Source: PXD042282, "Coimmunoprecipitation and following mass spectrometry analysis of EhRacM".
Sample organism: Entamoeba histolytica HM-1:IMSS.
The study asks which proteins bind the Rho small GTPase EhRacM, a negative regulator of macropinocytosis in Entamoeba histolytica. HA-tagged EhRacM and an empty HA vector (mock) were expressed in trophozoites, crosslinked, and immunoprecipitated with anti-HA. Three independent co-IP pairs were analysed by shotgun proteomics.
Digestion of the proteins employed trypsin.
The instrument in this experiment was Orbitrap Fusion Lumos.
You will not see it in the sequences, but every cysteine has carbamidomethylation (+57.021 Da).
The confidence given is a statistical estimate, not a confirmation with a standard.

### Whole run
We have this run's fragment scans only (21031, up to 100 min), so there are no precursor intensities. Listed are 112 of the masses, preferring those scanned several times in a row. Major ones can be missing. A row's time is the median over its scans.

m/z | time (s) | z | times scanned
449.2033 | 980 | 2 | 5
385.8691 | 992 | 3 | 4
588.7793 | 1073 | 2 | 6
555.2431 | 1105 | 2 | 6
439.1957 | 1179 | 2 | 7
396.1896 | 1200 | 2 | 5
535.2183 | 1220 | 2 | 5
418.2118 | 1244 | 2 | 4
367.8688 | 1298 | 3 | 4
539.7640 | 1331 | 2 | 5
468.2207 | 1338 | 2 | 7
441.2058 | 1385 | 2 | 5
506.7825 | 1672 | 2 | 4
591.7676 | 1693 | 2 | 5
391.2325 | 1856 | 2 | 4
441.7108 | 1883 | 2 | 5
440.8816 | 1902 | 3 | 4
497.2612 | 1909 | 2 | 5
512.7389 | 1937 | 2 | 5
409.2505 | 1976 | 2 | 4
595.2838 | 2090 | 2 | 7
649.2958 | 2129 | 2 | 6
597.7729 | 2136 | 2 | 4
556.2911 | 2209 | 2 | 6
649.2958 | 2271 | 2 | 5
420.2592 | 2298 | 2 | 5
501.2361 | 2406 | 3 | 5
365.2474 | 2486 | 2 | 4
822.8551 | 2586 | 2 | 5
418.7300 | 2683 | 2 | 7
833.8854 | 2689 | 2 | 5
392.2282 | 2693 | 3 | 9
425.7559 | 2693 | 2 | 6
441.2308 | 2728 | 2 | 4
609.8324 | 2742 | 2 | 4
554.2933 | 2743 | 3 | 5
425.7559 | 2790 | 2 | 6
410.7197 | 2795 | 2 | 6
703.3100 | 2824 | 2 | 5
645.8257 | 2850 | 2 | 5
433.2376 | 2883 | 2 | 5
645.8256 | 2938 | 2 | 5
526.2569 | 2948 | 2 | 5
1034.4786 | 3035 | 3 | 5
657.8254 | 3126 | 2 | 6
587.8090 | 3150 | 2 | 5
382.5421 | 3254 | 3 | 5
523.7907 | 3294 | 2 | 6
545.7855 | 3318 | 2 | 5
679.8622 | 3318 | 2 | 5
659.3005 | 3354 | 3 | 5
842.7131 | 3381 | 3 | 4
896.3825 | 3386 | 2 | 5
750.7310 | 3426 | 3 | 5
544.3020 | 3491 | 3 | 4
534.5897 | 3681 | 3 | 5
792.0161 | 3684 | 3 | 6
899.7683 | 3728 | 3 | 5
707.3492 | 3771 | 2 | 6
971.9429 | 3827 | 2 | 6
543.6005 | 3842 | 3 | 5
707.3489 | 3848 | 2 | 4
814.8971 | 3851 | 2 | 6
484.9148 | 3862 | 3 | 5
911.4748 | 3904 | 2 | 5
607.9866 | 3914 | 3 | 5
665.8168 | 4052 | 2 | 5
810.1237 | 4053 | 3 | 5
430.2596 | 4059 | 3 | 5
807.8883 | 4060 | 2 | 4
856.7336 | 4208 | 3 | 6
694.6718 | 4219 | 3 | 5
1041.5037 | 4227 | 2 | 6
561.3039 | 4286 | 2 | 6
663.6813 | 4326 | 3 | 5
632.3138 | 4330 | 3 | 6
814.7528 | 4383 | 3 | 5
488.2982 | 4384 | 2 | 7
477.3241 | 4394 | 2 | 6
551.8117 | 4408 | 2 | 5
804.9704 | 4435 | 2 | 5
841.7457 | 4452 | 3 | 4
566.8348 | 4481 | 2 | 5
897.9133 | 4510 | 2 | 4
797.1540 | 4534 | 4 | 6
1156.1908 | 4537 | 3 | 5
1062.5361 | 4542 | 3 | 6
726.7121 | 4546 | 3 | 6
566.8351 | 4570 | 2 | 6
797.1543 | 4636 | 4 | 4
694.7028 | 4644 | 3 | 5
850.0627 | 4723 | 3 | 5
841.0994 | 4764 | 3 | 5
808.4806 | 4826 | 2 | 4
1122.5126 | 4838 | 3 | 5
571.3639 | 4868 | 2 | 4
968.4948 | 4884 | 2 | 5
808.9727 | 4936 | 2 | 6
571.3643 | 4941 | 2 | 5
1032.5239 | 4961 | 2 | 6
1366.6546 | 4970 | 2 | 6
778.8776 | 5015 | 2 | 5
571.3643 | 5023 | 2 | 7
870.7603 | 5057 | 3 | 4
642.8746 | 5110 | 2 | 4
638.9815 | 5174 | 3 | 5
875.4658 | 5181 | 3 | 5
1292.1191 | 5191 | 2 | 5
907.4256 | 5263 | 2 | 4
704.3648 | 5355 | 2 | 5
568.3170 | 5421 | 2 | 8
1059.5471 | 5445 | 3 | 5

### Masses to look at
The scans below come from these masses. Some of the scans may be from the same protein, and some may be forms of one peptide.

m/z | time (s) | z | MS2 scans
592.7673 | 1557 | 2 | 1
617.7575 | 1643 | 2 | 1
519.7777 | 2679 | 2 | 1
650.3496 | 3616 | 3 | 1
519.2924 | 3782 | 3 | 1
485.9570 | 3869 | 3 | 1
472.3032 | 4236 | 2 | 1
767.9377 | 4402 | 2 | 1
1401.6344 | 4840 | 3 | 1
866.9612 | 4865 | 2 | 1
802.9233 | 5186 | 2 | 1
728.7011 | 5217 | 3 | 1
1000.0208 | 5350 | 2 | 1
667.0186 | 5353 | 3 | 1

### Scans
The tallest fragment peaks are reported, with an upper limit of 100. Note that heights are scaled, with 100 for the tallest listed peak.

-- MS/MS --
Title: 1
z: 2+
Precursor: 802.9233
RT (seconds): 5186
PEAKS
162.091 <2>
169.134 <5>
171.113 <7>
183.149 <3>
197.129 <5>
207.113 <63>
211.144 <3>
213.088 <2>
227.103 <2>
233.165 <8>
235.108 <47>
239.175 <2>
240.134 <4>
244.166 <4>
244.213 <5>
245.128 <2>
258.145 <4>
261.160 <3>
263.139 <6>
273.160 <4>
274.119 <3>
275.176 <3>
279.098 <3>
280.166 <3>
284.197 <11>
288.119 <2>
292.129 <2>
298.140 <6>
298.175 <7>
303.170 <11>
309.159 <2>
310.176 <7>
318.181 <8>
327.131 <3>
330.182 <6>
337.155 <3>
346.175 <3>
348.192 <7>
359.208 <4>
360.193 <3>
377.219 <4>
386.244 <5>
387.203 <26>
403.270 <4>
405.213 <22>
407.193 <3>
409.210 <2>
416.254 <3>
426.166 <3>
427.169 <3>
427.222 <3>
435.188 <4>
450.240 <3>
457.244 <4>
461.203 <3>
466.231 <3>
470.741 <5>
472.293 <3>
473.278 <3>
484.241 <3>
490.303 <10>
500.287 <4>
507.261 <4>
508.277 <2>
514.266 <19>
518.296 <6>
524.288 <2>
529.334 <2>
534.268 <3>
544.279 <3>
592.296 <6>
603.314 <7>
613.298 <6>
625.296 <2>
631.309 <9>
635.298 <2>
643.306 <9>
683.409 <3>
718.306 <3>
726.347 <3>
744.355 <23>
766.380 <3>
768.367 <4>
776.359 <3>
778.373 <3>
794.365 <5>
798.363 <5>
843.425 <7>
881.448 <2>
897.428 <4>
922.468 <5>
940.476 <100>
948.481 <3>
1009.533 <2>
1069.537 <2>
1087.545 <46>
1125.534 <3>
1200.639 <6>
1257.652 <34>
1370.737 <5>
Proposed peptide: SFIGLFPVTEGFYK
ID confidence: 0.99
Explained peaks: y2 (310.176), y3 (457.244), y4 (514.266), y5 (643.306), y6 (744.355), y7 (843.425), y8 (940.476), y8++ (470.741), y9 (1087.545), y9++ (544.279), y10 (1200.639), y11 (1257.652), y12 (1370.737), b2 (235.108), b3 (348.192), b4 (405.213), b5 (518.296), y5-H2O (625.296), y6-H2O (726.347), y8-H2O (922.468), y9-H2O (1069.537), b3-H2O (330.182), b4-H2O (387.203), b5-H2O (500.287), a2 (207.113), a4 (377.219), a5 (490.303), int. PV-CO (169.134), int. IG (171.113), int. PV (197.129), int. FI-CO (233.165), int. FP (245.128), int. FI (261.160), int. PVT-H2O (280.166), int. IGL (284.197), int. TEG (288.119), int. PVT (298.175), int. FIG (318.181), int. PVTE (427.222), int. TEGF (435.188), int. PVTEG (484.241), int. PVTEGF (631.309)

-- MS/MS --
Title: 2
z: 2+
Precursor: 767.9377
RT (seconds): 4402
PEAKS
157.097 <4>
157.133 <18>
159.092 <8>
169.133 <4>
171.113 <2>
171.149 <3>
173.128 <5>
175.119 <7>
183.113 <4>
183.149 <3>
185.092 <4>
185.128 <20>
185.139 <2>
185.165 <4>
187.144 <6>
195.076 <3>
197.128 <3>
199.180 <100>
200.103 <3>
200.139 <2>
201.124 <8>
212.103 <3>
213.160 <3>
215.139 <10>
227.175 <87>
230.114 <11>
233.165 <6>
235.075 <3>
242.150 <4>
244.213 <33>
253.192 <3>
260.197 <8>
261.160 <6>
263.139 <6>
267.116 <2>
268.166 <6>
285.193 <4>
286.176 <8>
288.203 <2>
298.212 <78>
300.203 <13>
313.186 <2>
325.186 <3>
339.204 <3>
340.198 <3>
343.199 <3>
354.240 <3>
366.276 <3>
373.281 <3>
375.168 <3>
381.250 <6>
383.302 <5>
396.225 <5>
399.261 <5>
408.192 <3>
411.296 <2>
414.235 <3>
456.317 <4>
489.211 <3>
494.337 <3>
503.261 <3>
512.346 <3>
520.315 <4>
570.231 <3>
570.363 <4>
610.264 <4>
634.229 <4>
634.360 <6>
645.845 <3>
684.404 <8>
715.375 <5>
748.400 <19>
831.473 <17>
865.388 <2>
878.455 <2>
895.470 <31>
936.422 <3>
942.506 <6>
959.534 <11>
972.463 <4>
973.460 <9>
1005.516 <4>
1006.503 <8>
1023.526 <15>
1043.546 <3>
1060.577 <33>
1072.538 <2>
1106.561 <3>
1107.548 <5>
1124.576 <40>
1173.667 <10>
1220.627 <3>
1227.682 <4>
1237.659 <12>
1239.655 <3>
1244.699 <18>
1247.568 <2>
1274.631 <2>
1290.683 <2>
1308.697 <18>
Proposed peptide: LIALTQFNNM(ox)LIK
ID confidence: 0.99
Explained peaks: y2 (260.197), y3 (373.281), y4 (520.315), y5 (634.360), y6 (748.400), y7 (895.470), y8 (1023.526), y9 (1124.576), y10 (1237.659), y11 (1308.697), b2 (227.175), b3 (298.212), b4 (411.296), b5 (512.346), y4-CH4SO (456.317), y5-CH4SO (570.363), y6-CH4SO (684.404), y7-CH4SO (831.473), y8-CH4SO (959.534), y8-NH3 (1006.503), y9-CH4SO (1060.577), y9-H2O (1106.561), y9-NH3 (1107.548), y10-CH4SO (1173.667), y10-NH3 (1220.627), y11-CH4SO (1244.699), y11-H2O (1290.683), y11-H2O++ (645.845), b5-H2O (494.337), a2 (199.180), a4 (383.302), int. IA-CO (157.133), int. IA (185.128), int. LT-CO (187.144), int. LT-H2O (197.128), int. TQ-H2O (212.103), int. LT (215.139), int. TQ (230.114), int. ALT-H2O (268.166), int. ALT (286.176), int. LTQ-H2O (325.186), int. LTQ (343.199), int. NM(ox)L (375.168), int. IALT (399.261), int. ALTQ (414.235), int. NNM(ox)L (489.211)

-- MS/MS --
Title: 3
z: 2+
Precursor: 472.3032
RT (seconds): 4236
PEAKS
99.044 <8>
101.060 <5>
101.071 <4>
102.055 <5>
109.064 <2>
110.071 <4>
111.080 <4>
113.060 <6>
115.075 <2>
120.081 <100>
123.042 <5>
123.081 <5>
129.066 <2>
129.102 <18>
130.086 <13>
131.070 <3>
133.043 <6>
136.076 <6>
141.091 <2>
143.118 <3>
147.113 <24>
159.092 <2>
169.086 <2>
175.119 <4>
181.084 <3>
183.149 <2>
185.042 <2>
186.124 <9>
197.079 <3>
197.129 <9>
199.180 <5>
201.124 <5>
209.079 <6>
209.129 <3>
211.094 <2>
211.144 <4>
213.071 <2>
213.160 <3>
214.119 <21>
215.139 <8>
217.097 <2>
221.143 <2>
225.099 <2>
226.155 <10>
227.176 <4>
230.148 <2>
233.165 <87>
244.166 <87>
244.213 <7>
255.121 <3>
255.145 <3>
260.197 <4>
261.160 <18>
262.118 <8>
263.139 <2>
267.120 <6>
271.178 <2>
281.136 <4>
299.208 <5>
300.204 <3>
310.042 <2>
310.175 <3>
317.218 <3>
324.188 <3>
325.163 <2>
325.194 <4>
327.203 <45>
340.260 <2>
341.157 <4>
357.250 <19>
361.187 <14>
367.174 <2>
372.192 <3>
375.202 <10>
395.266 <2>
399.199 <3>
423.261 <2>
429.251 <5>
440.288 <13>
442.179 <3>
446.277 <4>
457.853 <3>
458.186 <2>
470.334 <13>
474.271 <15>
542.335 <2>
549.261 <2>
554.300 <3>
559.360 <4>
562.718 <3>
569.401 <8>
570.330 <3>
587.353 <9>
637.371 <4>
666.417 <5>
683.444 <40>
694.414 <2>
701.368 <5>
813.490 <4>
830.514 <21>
Proposed peptide: LFNVLLPK
ID confidence: 0.99
Explained peaks: y1 (147.113), y2 (244.166), y3 (357.250), y4 (470.334), y5 (569.401), y6 (683.444), y7 (830.514), b2 (261.160), b3 (375.202), b4 (474.271), b5 (587.353), y1-H2O (129.102), y1-NH3 (130.086), y2-H2O (226.155), y6-NH3 (666.417), y7-NH3 (813.490), b5-NH3 (570.330), a2 (233.165), a4 (446.277), a5 (559.360), int. LP-CO (183.149), int. NV-CO (186.124), int. LL-CO (199.180), int. LP (211.144), int. VL (213.160), int. NV (214.119), int. LL (227.176), int. FN (262.118), int. NVL (327.203), int. FNV (361.187), int. NVLL (440.288), imm. F (120.081)

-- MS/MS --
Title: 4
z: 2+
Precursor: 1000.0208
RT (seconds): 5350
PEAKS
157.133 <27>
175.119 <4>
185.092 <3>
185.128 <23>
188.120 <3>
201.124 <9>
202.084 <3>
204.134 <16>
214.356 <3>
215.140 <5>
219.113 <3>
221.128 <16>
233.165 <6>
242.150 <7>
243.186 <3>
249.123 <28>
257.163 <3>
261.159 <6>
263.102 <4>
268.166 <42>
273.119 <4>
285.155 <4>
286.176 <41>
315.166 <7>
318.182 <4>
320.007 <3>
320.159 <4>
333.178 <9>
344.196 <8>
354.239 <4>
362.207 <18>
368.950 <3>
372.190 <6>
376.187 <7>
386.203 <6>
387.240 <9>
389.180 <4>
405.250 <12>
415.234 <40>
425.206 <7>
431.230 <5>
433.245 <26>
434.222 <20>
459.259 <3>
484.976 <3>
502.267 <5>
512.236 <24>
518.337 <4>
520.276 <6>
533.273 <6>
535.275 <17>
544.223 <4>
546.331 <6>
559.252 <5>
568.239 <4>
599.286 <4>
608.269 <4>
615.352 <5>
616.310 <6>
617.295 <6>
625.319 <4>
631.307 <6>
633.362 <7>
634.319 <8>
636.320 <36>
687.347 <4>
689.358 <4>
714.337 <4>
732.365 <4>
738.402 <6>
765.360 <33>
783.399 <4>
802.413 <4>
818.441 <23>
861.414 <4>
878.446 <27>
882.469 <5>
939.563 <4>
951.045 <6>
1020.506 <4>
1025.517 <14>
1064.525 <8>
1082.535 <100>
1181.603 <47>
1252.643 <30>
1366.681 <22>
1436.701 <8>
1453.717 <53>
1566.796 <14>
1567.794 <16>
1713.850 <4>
Proposed peptide: AITFLSNAVGFIETTTEGK
ID confidence: 0.99
Explained peaks: y2 (204.134), y3 (333.178), y4 (434.222), y5 (535.275), y6 (636.320), y7 (765.360), y8 (878.446), y9 (1025.517), y10 (1082.535), y11 (1181.603), y12 (1252.643), y13 (1366.681), y14 (1453.717), y15 (1566.796), b2 (185.128), b3 (286.176), b4 (433.245), b5 (546.331), b6 (633.362), b8 (818.441), y3-H2O (315.166), y8-NH3 (861.414), y10-H2O (1064.525), y14-NH3 (1436.701), b3-H2O (268.166), b4-H2O (415.234), b6-H2O (615.352), a2 (157.133), a4 (405.250), a5 (518.337), int. LS (201.124), int. SN (202.084), int. IT (215.140), int. TF-CO (221.128), int. FL-CO (233.165), int. TF (249.123), int. FL (261.159), int. SNA (273.119), int. NAV (285.155), int. GFI (318.182), int. ITF-H2O (344.196), int. ITF (362.207), int. SNAV (372.190), int. LSNA (386.203), y15 13C (1567.794)

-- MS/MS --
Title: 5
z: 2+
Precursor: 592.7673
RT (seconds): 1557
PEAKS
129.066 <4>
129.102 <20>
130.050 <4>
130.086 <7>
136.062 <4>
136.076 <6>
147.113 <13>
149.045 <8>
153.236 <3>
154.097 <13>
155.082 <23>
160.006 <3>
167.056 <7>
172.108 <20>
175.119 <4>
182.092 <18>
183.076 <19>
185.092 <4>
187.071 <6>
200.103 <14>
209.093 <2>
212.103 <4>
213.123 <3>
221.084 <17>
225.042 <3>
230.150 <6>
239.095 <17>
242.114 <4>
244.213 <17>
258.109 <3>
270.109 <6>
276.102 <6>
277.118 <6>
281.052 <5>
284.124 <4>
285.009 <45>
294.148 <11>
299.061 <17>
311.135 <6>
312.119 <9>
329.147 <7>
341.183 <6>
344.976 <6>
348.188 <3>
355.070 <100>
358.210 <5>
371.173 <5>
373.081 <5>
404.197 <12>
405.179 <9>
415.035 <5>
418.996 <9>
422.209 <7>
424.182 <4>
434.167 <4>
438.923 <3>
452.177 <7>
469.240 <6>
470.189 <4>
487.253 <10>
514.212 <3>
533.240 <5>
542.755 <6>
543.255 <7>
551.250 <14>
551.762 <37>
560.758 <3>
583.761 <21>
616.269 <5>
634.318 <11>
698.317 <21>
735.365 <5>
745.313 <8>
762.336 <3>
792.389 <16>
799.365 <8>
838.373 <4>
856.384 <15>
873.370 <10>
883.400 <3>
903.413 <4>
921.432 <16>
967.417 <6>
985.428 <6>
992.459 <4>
Proposed peptide: QAEGTFEQM(ox)K
ID confidence: 0.99
Explained peaks: y1 (147.113), y2 (294.148), y3 (422.209), y4 (551.250), y5 (698.317), y6 (799.365), y7 (856.384), y8 (985.428), b2 (200.103), b3 (329.147), y1-H2O (129.102), y1-NH3 (130.086), y2-CH4SO (230.150), y2-NH3 (277.118), y3-CH4SO (358.210), y3-H2O (404.197), y3-NH3 (405.179), y4-CH4SO (487.253), y4-H2O (533.240), y5-CH4SO (634.318), y6-CH4SO (735.365), y7-CH4SO (792.389), y7-H2O (838.373), y8-CH4SO (921.432), y8-H2O (967.417), b2-H2O (182.092), b2-NH3 (183.076), b3-H2O (311.135), b3-NH3 (312.119), b5-NH3 (470.189), b6-H2O (616.269), b7-H2O (745.313), b8-H2O (873.370), a2 (172.108), prec-H2O++ (583.761), int. AEG (258.109)

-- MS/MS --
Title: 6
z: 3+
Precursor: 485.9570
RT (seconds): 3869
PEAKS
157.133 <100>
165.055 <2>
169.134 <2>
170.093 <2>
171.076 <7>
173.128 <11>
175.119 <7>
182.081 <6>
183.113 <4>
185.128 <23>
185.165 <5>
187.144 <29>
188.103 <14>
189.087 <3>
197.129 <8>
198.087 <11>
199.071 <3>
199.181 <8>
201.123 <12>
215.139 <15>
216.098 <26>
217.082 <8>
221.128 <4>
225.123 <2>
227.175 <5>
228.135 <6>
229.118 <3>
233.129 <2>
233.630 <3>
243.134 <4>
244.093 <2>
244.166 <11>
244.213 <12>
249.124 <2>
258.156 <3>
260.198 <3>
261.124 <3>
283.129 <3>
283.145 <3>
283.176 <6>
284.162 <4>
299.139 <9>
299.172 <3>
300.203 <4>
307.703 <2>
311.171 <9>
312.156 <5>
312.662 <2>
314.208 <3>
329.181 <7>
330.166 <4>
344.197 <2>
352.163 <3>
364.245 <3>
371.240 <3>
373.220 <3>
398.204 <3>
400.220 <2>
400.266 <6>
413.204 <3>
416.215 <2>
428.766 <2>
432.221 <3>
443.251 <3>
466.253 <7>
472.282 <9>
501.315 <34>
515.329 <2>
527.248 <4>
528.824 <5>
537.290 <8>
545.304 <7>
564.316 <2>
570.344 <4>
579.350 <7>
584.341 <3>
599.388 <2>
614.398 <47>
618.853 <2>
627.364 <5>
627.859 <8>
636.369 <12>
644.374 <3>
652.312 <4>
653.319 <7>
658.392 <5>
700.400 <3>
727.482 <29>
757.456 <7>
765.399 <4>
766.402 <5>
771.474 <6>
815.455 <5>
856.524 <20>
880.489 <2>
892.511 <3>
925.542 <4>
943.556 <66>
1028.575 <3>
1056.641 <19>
Proposed peptide: ALNTLSEILTRPK
ID confidence: 0.99
Explained peaks: y2 (244.166), y3 (400.266), y4 (501.315), y5 (614.398), y5++ (307.703), y6 (727.482), y6++ (364.245), y7 (856.524), y7++ (428.766), y8 (943.556), y8++ (472.282), y9 (1056.641), y9++ (528.824), y10++ (579.350), y11++ (636.369), b2 (185.128), b3 (299.172), b4 (400.220), y8-H2O (925.542), y10-H2O++ (570.344), y11-H2O++ (627.364), y11-NH3++ (627.859), a2 (157.133), int. LS-CO (173.128), int. LS-H2O (183.113), int. TL-CO (187.144), int. NT-CO (188.103), int. SE-CO (189.087), int. TL-H2O (197.129), int. NT-H2O (198.087), int. SE-H2O (199.071), int. IL-CO (199.181), int. LS (201.123), int. TL (215.139), int. NT (216.098), int. SE (217.082), int. EI-H2O (225.123), int. IL (227.175), int. LN (228.135), int. EI (243.134), int. TR (258.156), int. LNT-H2O (311.171), int. LSE-H2O (312.156), int. LNT (329.181), int. LSE (330.166), int. LTR (371.240), int. NTLS (416.215), int. LSEI (443.251)
Apparently also in the isolation window: YYFTIIDAPGHR [z=3] - y1 (175.119), y4 (466.253), y5 (537.290), y6 (652.312), y7 (765.399)

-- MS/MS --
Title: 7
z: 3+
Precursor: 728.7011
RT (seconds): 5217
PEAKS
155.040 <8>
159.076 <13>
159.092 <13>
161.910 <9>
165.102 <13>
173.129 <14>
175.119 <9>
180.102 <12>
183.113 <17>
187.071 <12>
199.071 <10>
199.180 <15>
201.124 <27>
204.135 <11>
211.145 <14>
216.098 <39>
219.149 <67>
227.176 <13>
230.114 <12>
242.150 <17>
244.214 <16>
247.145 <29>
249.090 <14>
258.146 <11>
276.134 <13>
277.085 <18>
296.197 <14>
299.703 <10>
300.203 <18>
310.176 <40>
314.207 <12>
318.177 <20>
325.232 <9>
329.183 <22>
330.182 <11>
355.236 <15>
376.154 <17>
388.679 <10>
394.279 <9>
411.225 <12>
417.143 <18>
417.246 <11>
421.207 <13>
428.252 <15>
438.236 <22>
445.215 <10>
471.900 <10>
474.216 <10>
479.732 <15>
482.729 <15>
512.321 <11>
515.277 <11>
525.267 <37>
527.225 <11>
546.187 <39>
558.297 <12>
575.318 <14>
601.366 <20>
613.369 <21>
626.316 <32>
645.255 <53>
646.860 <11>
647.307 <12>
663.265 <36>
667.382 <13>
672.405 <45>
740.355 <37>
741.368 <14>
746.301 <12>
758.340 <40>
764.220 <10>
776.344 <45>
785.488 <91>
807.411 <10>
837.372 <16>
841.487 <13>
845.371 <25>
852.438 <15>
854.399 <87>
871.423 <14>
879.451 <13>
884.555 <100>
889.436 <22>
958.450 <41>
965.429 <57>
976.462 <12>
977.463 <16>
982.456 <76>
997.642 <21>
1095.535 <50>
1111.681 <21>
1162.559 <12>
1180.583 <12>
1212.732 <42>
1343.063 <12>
Proposed peptide: ESAM(ox)EVLLSLIQNNTSQYK
ID confidence: 0.99
Explained peaks: y2 (310.176), y3 (438.236), y4 (525.267), y5 (626.316), y6 (740.355), y7 (854.399), y8 (982.456), y9 (1095.535), b6 (663.265), b7 (776.344), b8 (889.436), b9 (976.462), y3-NH3 (421.207), y7-NH3 (837.372), y8-NH3 (965.429), y8-H2O++ (482.729), b2-H2O (199.071), b4-H2O (417.143), b5-H2O (546.187), b6-H2O (645.255), b7-H2O (758.340), b8-H2O (871.423), b9-H2O (958.450), int. LLS-H2O (296.197), int. LLS (314.207), int. LIQ (355.236), int. M(ox)EV (376.154)

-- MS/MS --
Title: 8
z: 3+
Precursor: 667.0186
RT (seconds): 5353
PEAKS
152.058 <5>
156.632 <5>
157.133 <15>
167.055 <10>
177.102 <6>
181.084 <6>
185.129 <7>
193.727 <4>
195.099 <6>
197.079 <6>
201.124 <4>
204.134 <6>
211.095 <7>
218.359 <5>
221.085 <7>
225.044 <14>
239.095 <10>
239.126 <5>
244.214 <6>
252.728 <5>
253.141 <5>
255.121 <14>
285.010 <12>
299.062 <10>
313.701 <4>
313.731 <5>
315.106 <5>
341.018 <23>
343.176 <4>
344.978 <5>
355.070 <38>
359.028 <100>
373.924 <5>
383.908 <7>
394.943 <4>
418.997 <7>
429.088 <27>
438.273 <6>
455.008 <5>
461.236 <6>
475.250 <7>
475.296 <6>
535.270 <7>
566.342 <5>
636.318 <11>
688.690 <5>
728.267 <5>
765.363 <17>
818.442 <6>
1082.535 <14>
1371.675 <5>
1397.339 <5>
The same neutral mass as scan 4, at another charge and at about the same time. The peaks in common include that scan's b2, b8, y2, y5, y6, y7 and y10.
Proposed peptide: AITFLSNAVGFIETTTEGK
ID confidence: 0.90
Explained peaks: y2 (204.134), y5 (535.270), y6 (636.318), y7 (765.363), y10 (1082.535), b2 (185.129), b8 (818.442), a2 (157.133)

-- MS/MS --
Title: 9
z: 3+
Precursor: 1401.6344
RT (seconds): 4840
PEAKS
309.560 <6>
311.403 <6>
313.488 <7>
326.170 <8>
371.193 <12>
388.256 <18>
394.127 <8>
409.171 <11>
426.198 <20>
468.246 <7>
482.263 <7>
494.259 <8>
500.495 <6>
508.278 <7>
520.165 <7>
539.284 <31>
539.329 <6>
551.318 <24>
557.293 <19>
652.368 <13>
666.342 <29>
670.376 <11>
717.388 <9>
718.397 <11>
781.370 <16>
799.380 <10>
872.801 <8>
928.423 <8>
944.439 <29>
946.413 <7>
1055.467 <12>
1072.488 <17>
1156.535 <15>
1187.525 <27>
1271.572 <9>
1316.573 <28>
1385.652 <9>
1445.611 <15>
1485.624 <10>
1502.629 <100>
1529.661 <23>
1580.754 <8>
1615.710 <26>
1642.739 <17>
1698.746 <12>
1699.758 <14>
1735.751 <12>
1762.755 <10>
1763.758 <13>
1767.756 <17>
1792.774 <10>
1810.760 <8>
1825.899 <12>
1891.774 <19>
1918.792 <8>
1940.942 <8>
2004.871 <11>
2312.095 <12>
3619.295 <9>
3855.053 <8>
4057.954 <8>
Proposed peptide: GEALSVLPIDKTEDELDDEEIEM(ox)LGEEDQYDDYLQK
ID confidence: 0.99
Explained peaks: y3 (388.256), y4 (551.318), y5 (666.342), y6 (781.370), y7 (944.439), y8 (1072.488), y9 (1187.525), y10 (1316.573), y11 (1445.611), y12 (1502.629), y13 (1615.710), y14 (1762.755), y15 (1891.774), y15++ (946.413), y16 (2004.871), b4 (371.193), b6 (557.293), b7 (670.376), b17 (1825.899), b18 (1940.942), b21 (2312.095), b21++ (1156.535), y8-NH3 (1055.467), y12-NH3 (1485.624), y14-CH4SO (1698.746), b6-H2O (539.284), b7-H2O (652.368), b15-NH3 (1580.754), int. PID (326.170), int. YDD (394.127), y14-CH4SO 13C (1699.758), y14 13C (1763.758)

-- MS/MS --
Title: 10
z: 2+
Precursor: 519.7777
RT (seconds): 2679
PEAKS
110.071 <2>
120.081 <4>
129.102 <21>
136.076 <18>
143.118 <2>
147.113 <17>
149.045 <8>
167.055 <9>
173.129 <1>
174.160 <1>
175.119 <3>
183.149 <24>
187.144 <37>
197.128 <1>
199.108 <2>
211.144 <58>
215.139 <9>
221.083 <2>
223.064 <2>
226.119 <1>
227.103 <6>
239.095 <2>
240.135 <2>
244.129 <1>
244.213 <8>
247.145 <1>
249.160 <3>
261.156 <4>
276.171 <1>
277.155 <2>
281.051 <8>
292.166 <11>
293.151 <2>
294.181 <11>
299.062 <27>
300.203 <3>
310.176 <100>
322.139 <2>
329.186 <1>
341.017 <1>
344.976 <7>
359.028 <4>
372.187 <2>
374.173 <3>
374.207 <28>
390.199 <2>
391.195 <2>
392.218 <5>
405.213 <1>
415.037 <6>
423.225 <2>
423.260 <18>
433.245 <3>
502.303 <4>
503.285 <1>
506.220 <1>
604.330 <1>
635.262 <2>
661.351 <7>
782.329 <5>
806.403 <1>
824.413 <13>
Proposed peptide: TLYGTLENK
ID confidence: 0.99
Explained peaks: y1 (147.113), y2 (261.156), y3 (390.199), y4 (503.285), y5 (604.330), y6 (661.351), y7 (824.413), b2 (215.139), y1-H2O (129.102), y2-NH3 (244.129), y3-H2O (372.187), y7-H2O (806.403), b2-H2O (197.128), a2 (187.144), int. YGT (322.139), imm. Y (136.076)

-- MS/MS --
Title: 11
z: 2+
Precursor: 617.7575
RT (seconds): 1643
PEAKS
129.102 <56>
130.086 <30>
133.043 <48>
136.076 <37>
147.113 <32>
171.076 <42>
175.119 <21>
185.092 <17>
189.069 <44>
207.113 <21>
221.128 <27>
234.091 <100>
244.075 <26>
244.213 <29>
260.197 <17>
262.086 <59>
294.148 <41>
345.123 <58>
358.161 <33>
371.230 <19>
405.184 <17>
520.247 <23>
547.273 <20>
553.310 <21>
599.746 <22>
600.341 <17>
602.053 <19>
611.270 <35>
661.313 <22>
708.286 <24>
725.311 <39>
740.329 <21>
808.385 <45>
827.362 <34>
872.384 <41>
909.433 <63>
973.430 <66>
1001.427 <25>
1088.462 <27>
Proposed peptide: CTTFNTSEM(ox)K
ID confidence: 0.99
Explained peaks: y1 (147.113), y2 (294.148), y5 (611.270), y6 (725.311), y7 (872.384), y8 (973.430), b2 (262.086), y1-H2O (129.102), y1-NH3 (130.086), y3-H2O (405.184), y5-CH4SO (547.273), y6-CH4SO (661.313), y6-NH3 (708.286), y7-CH4SO (808.385), y8-CH4SO (909.433), b2-H2O (244.075), b3-H2O (345.123), a1 (133.043), a2 (234.091)

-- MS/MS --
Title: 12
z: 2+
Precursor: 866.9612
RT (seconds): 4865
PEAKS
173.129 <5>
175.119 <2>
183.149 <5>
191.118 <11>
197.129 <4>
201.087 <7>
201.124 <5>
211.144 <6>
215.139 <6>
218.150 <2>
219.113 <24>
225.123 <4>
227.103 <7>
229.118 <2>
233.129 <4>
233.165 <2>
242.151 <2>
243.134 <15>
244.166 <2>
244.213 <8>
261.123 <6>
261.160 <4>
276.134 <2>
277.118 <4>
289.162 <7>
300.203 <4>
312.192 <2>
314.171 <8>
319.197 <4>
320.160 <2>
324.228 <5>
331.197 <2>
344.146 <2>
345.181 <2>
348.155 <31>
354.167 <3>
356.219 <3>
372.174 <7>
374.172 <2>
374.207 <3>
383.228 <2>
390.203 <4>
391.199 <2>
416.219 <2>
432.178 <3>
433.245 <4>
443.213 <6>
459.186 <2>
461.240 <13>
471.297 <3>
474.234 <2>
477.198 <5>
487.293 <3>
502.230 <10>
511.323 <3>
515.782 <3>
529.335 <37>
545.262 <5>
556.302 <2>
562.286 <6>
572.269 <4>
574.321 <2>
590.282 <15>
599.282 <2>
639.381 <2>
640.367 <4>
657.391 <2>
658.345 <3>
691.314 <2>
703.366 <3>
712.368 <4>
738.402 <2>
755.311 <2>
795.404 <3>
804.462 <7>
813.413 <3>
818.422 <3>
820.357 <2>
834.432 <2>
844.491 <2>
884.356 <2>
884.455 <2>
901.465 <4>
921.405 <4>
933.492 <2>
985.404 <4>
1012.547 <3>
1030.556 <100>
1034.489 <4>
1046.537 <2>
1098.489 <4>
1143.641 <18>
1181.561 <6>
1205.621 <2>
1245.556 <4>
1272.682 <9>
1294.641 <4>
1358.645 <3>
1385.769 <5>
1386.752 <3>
Proposed peptide: FAELEIPEFQPLTAK
ID confidence: 0.99
Explained peaks: y2 (218.150), y3 (319.197), y5 (529.335), y6 (657.391), y7 (804.462), y9 (1030.556), y9++ (515.782), y10 (1143.641), y11 (1272.682), y12 (1385.769), b2 (219.113), b3 (348.155), b4 (461.240), b5 (590.282), b6 (703.366), y2-NH3 (201.124), y5-H2O (511.323), y6-H2O (639.381), y6-NH3 (640.367), y9-H2O (1012.547), b5-H2O (572.269), a2 (191.118), a3 (320.160), a4 (433.245), a5 (562.286), int. IP-CO (183.149), int. LT-H2O (197.129), int. AE (201.087), int. IP (211.144), int. LT (215.139), int. EL-H2O (225.123), int. PE (227.103), int. EL (243.134), int. FQ (276.134), int. EF (277.118), int. PLT (312.192), int. AEL (314.171), int. ELE-H2O (354.167), int. LEI (356.219), int. ELE (372.174), int. PEF (374.172), int. PLTA (383.228), int. AELE (443.213), int. PEFQ (502.230), int. PEFQP (599.282), int. PEFQPL (712.368)

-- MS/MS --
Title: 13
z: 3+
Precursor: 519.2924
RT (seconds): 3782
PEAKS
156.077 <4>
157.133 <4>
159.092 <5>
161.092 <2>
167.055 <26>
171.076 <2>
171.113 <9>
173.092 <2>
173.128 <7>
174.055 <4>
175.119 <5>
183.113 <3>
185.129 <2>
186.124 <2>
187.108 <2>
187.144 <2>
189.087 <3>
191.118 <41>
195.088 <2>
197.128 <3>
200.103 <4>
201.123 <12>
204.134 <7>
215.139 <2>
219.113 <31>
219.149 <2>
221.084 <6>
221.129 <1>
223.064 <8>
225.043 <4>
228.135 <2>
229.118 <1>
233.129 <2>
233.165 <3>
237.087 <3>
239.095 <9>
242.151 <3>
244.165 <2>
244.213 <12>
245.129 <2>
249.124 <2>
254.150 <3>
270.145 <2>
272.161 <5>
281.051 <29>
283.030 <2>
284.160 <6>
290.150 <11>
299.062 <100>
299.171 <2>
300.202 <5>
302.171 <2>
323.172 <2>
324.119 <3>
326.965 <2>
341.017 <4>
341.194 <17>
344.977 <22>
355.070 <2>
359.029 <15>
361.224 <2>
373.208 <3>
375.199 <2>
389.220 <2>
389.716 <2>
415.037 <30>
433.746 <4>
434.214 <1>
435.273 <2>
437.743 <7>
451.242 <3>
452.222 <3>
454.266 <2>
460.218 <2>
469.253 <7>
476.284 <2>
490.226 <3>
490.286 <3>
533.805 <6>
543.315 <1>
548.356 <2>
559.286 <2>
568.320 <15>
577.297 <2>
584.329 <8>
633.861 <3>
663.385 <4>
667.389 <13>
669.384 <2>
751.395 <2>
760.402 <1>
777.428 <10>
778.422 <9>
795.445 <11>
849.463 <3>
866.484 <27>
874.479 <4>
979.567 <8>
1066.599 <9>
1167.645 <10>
Proposed peptide: FAAVTSLAQVVQHGK
ID confidence: 0.99
Explained peaks: y2 (204.134), y3 (341.194), y4 (469.253), y5 (568.320), y6 (667.389), y7 (795.445), y8 (866.484), y8++ (433.746), y9 (979.567), y9++ (490.286), y10 (1066.599), y10++ (533.805), y11 (1167.645), y11++ (584.329), y12++ (633.861), y13++ (669.384), b2 (219.113), b3 (290.150), b4 (389.220), b6 (577.297), y2-H2O (186.124), y2-NH3 (187.108), y4-H2O (451.242), y4-NH3 (452.222), y7-NH3 (778.422), y7-NH3++ (389.716), y8-NH3 (849.463), b6-H2O (559.286), a2 (191.118), a4 (361.224), int. AAV (242.151), int. AVT-H2O (254.150), int. AVT (272.161), int. TSL-H2O (284.160), int. AQV (299.171), int. TSL (302.171), int. TSLA (373.208)

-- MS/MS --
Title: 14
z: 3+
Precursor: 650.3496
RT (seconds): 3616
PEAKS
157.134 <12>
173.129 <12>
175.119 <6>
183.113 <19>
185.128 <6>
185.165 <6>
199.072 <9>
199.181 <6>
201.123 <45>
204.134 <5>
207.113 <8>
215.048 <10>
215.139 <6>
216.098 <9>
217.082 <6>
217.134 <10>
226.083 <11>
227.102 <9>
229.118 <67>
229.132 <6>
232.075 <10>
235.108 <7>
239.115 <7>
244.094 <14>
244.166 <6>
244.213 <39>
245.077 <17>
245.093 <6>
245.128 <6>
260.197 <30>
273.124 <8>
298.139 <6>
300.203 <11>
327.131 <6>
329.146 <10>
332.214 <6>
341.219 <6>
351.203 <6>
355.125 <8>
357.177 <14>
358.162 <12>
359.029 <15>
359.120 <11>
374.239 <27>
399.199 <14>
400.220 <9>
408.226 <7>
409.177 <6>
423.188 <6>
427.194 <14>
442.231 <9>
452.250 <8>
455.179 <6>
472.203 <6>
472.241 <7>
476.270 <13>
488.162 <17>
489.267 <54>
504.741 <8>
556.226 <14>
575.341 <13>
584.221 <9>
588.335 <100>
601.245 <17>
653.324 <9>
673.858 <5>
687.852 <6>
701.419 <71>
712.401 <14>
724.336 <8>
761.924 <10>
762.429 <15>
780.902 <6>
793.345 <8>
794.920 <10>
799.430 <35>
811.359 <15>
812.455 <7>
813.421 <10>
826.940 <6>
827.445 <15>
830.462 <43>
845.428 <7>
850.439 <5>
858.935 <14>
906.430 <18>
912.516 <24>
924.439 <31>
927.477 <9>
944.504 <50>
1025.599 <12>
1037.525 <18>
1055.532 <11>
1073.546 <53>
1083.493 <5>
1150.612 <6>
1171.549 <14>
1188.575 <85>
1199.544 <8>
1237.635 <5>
Proposed peptide: STTHPEASLIISHVSELK
ID confidence: 0.99
Explained peaks: y2 (260.197), y4 (476.270), y5 (575.341), y6 (712.401), y7 (799.430), y7++ (400.220), y8 (912.516), y9 (1025.599), y14++ (761.924), y15++ (830.462), b4 (427.194), b7 (724.336), b8 (811.359), b9 (924.439), b10 (1037.525), b11 (1150.612), b12 (1237.635), b13++ (687.852), b15++ (780.902), b16++ (845.428), b4-H2O (409.177), b8-H2O (793.345), b9-H2O (906.430), a4 (399.199), int. PEA (298.139), y14++ 13C (762.429)
Apparently also in the isolation window: IDENEIVDNLK [z=2] - b2 (229.118), b3 (358.162), y3 (374.239), b4 (472.203), y4 (489.267), y5 (588.335), b5 (601.245), y6 (701.419), y8 (944.504), y9 (1073.546), y10 (1188.575)

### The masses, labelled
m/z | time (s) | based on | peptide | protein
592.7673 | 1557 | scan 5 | QAEGTFEQM(ox)K | HEAT repeat domain containing protein (C4M0B4)
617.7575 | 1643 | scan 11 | CTTFNTSEM(ox)K | HEAT repeat domain containing protein (C4M0B4)
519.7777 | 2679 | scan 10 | TLYGTLENK | HEAT repeat domain containing protein (C4M0B4)
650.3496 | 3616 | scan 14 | STTHPEASLIISHVSELK | HEAT repeat domain containing protein (C4M0B4)
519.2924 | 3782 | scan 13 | FAAVTSLAQVVQHGK | HEAT repeat domain containing protein (C4M0B4)
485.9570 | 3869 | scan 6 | ALNTLSEILTRPK | HEAT repeat domain containing protein (C4M0B4)
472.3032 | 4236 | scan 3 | LFNVLLPK | HEAT repeat domain containing protein (C4M0B4)
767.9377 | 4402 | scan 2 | LIALTQFNNM(ox)LIK | HEAT repeat domain containing protein (C4M0B4)
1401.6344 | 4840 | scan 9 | GEALSVLPIDKTEDELDDEEIEM(ox)LGEEDQYDDYLQK | HEAT repeat domain containing protein (C4M0B4)
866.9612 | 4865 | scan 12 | FAELEIPEFQPLTAK | HEAT repeat domain containing protein (C4M0B4)
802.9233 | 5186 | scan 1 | SFIGLFPVTEGFYK | HEAT repeat domain containing protein (C4M0B4)
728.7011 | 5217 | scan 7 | ESAM(ox)EVLLSLIQNNTSQYK | HEAT repeat domain containing protein (C4M0B4)
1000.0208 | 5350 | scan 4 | AITFLSNAVGFIETTTEGK | HEAT repeat domain containing protein (C4M0B4)
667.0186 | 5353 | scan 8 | AITFLSNAVGFIETTTEGK | HEAT repeat domain containing protein (C4M0B4)

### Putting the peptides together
- Scans 1, 2, 3, 4, 5, 6, 7, 8, 9, 10, 11, 12, 13 and 14: 13 peptides of HEAT repeat domain containing protein (EHI_064450, C4M0B4). These scans cover residues 21-30, 56-68, 151-168, 186-204, 272-290, 367-381, 522-539, 765-809, 899-926 and 960-973 of its 1062 residues.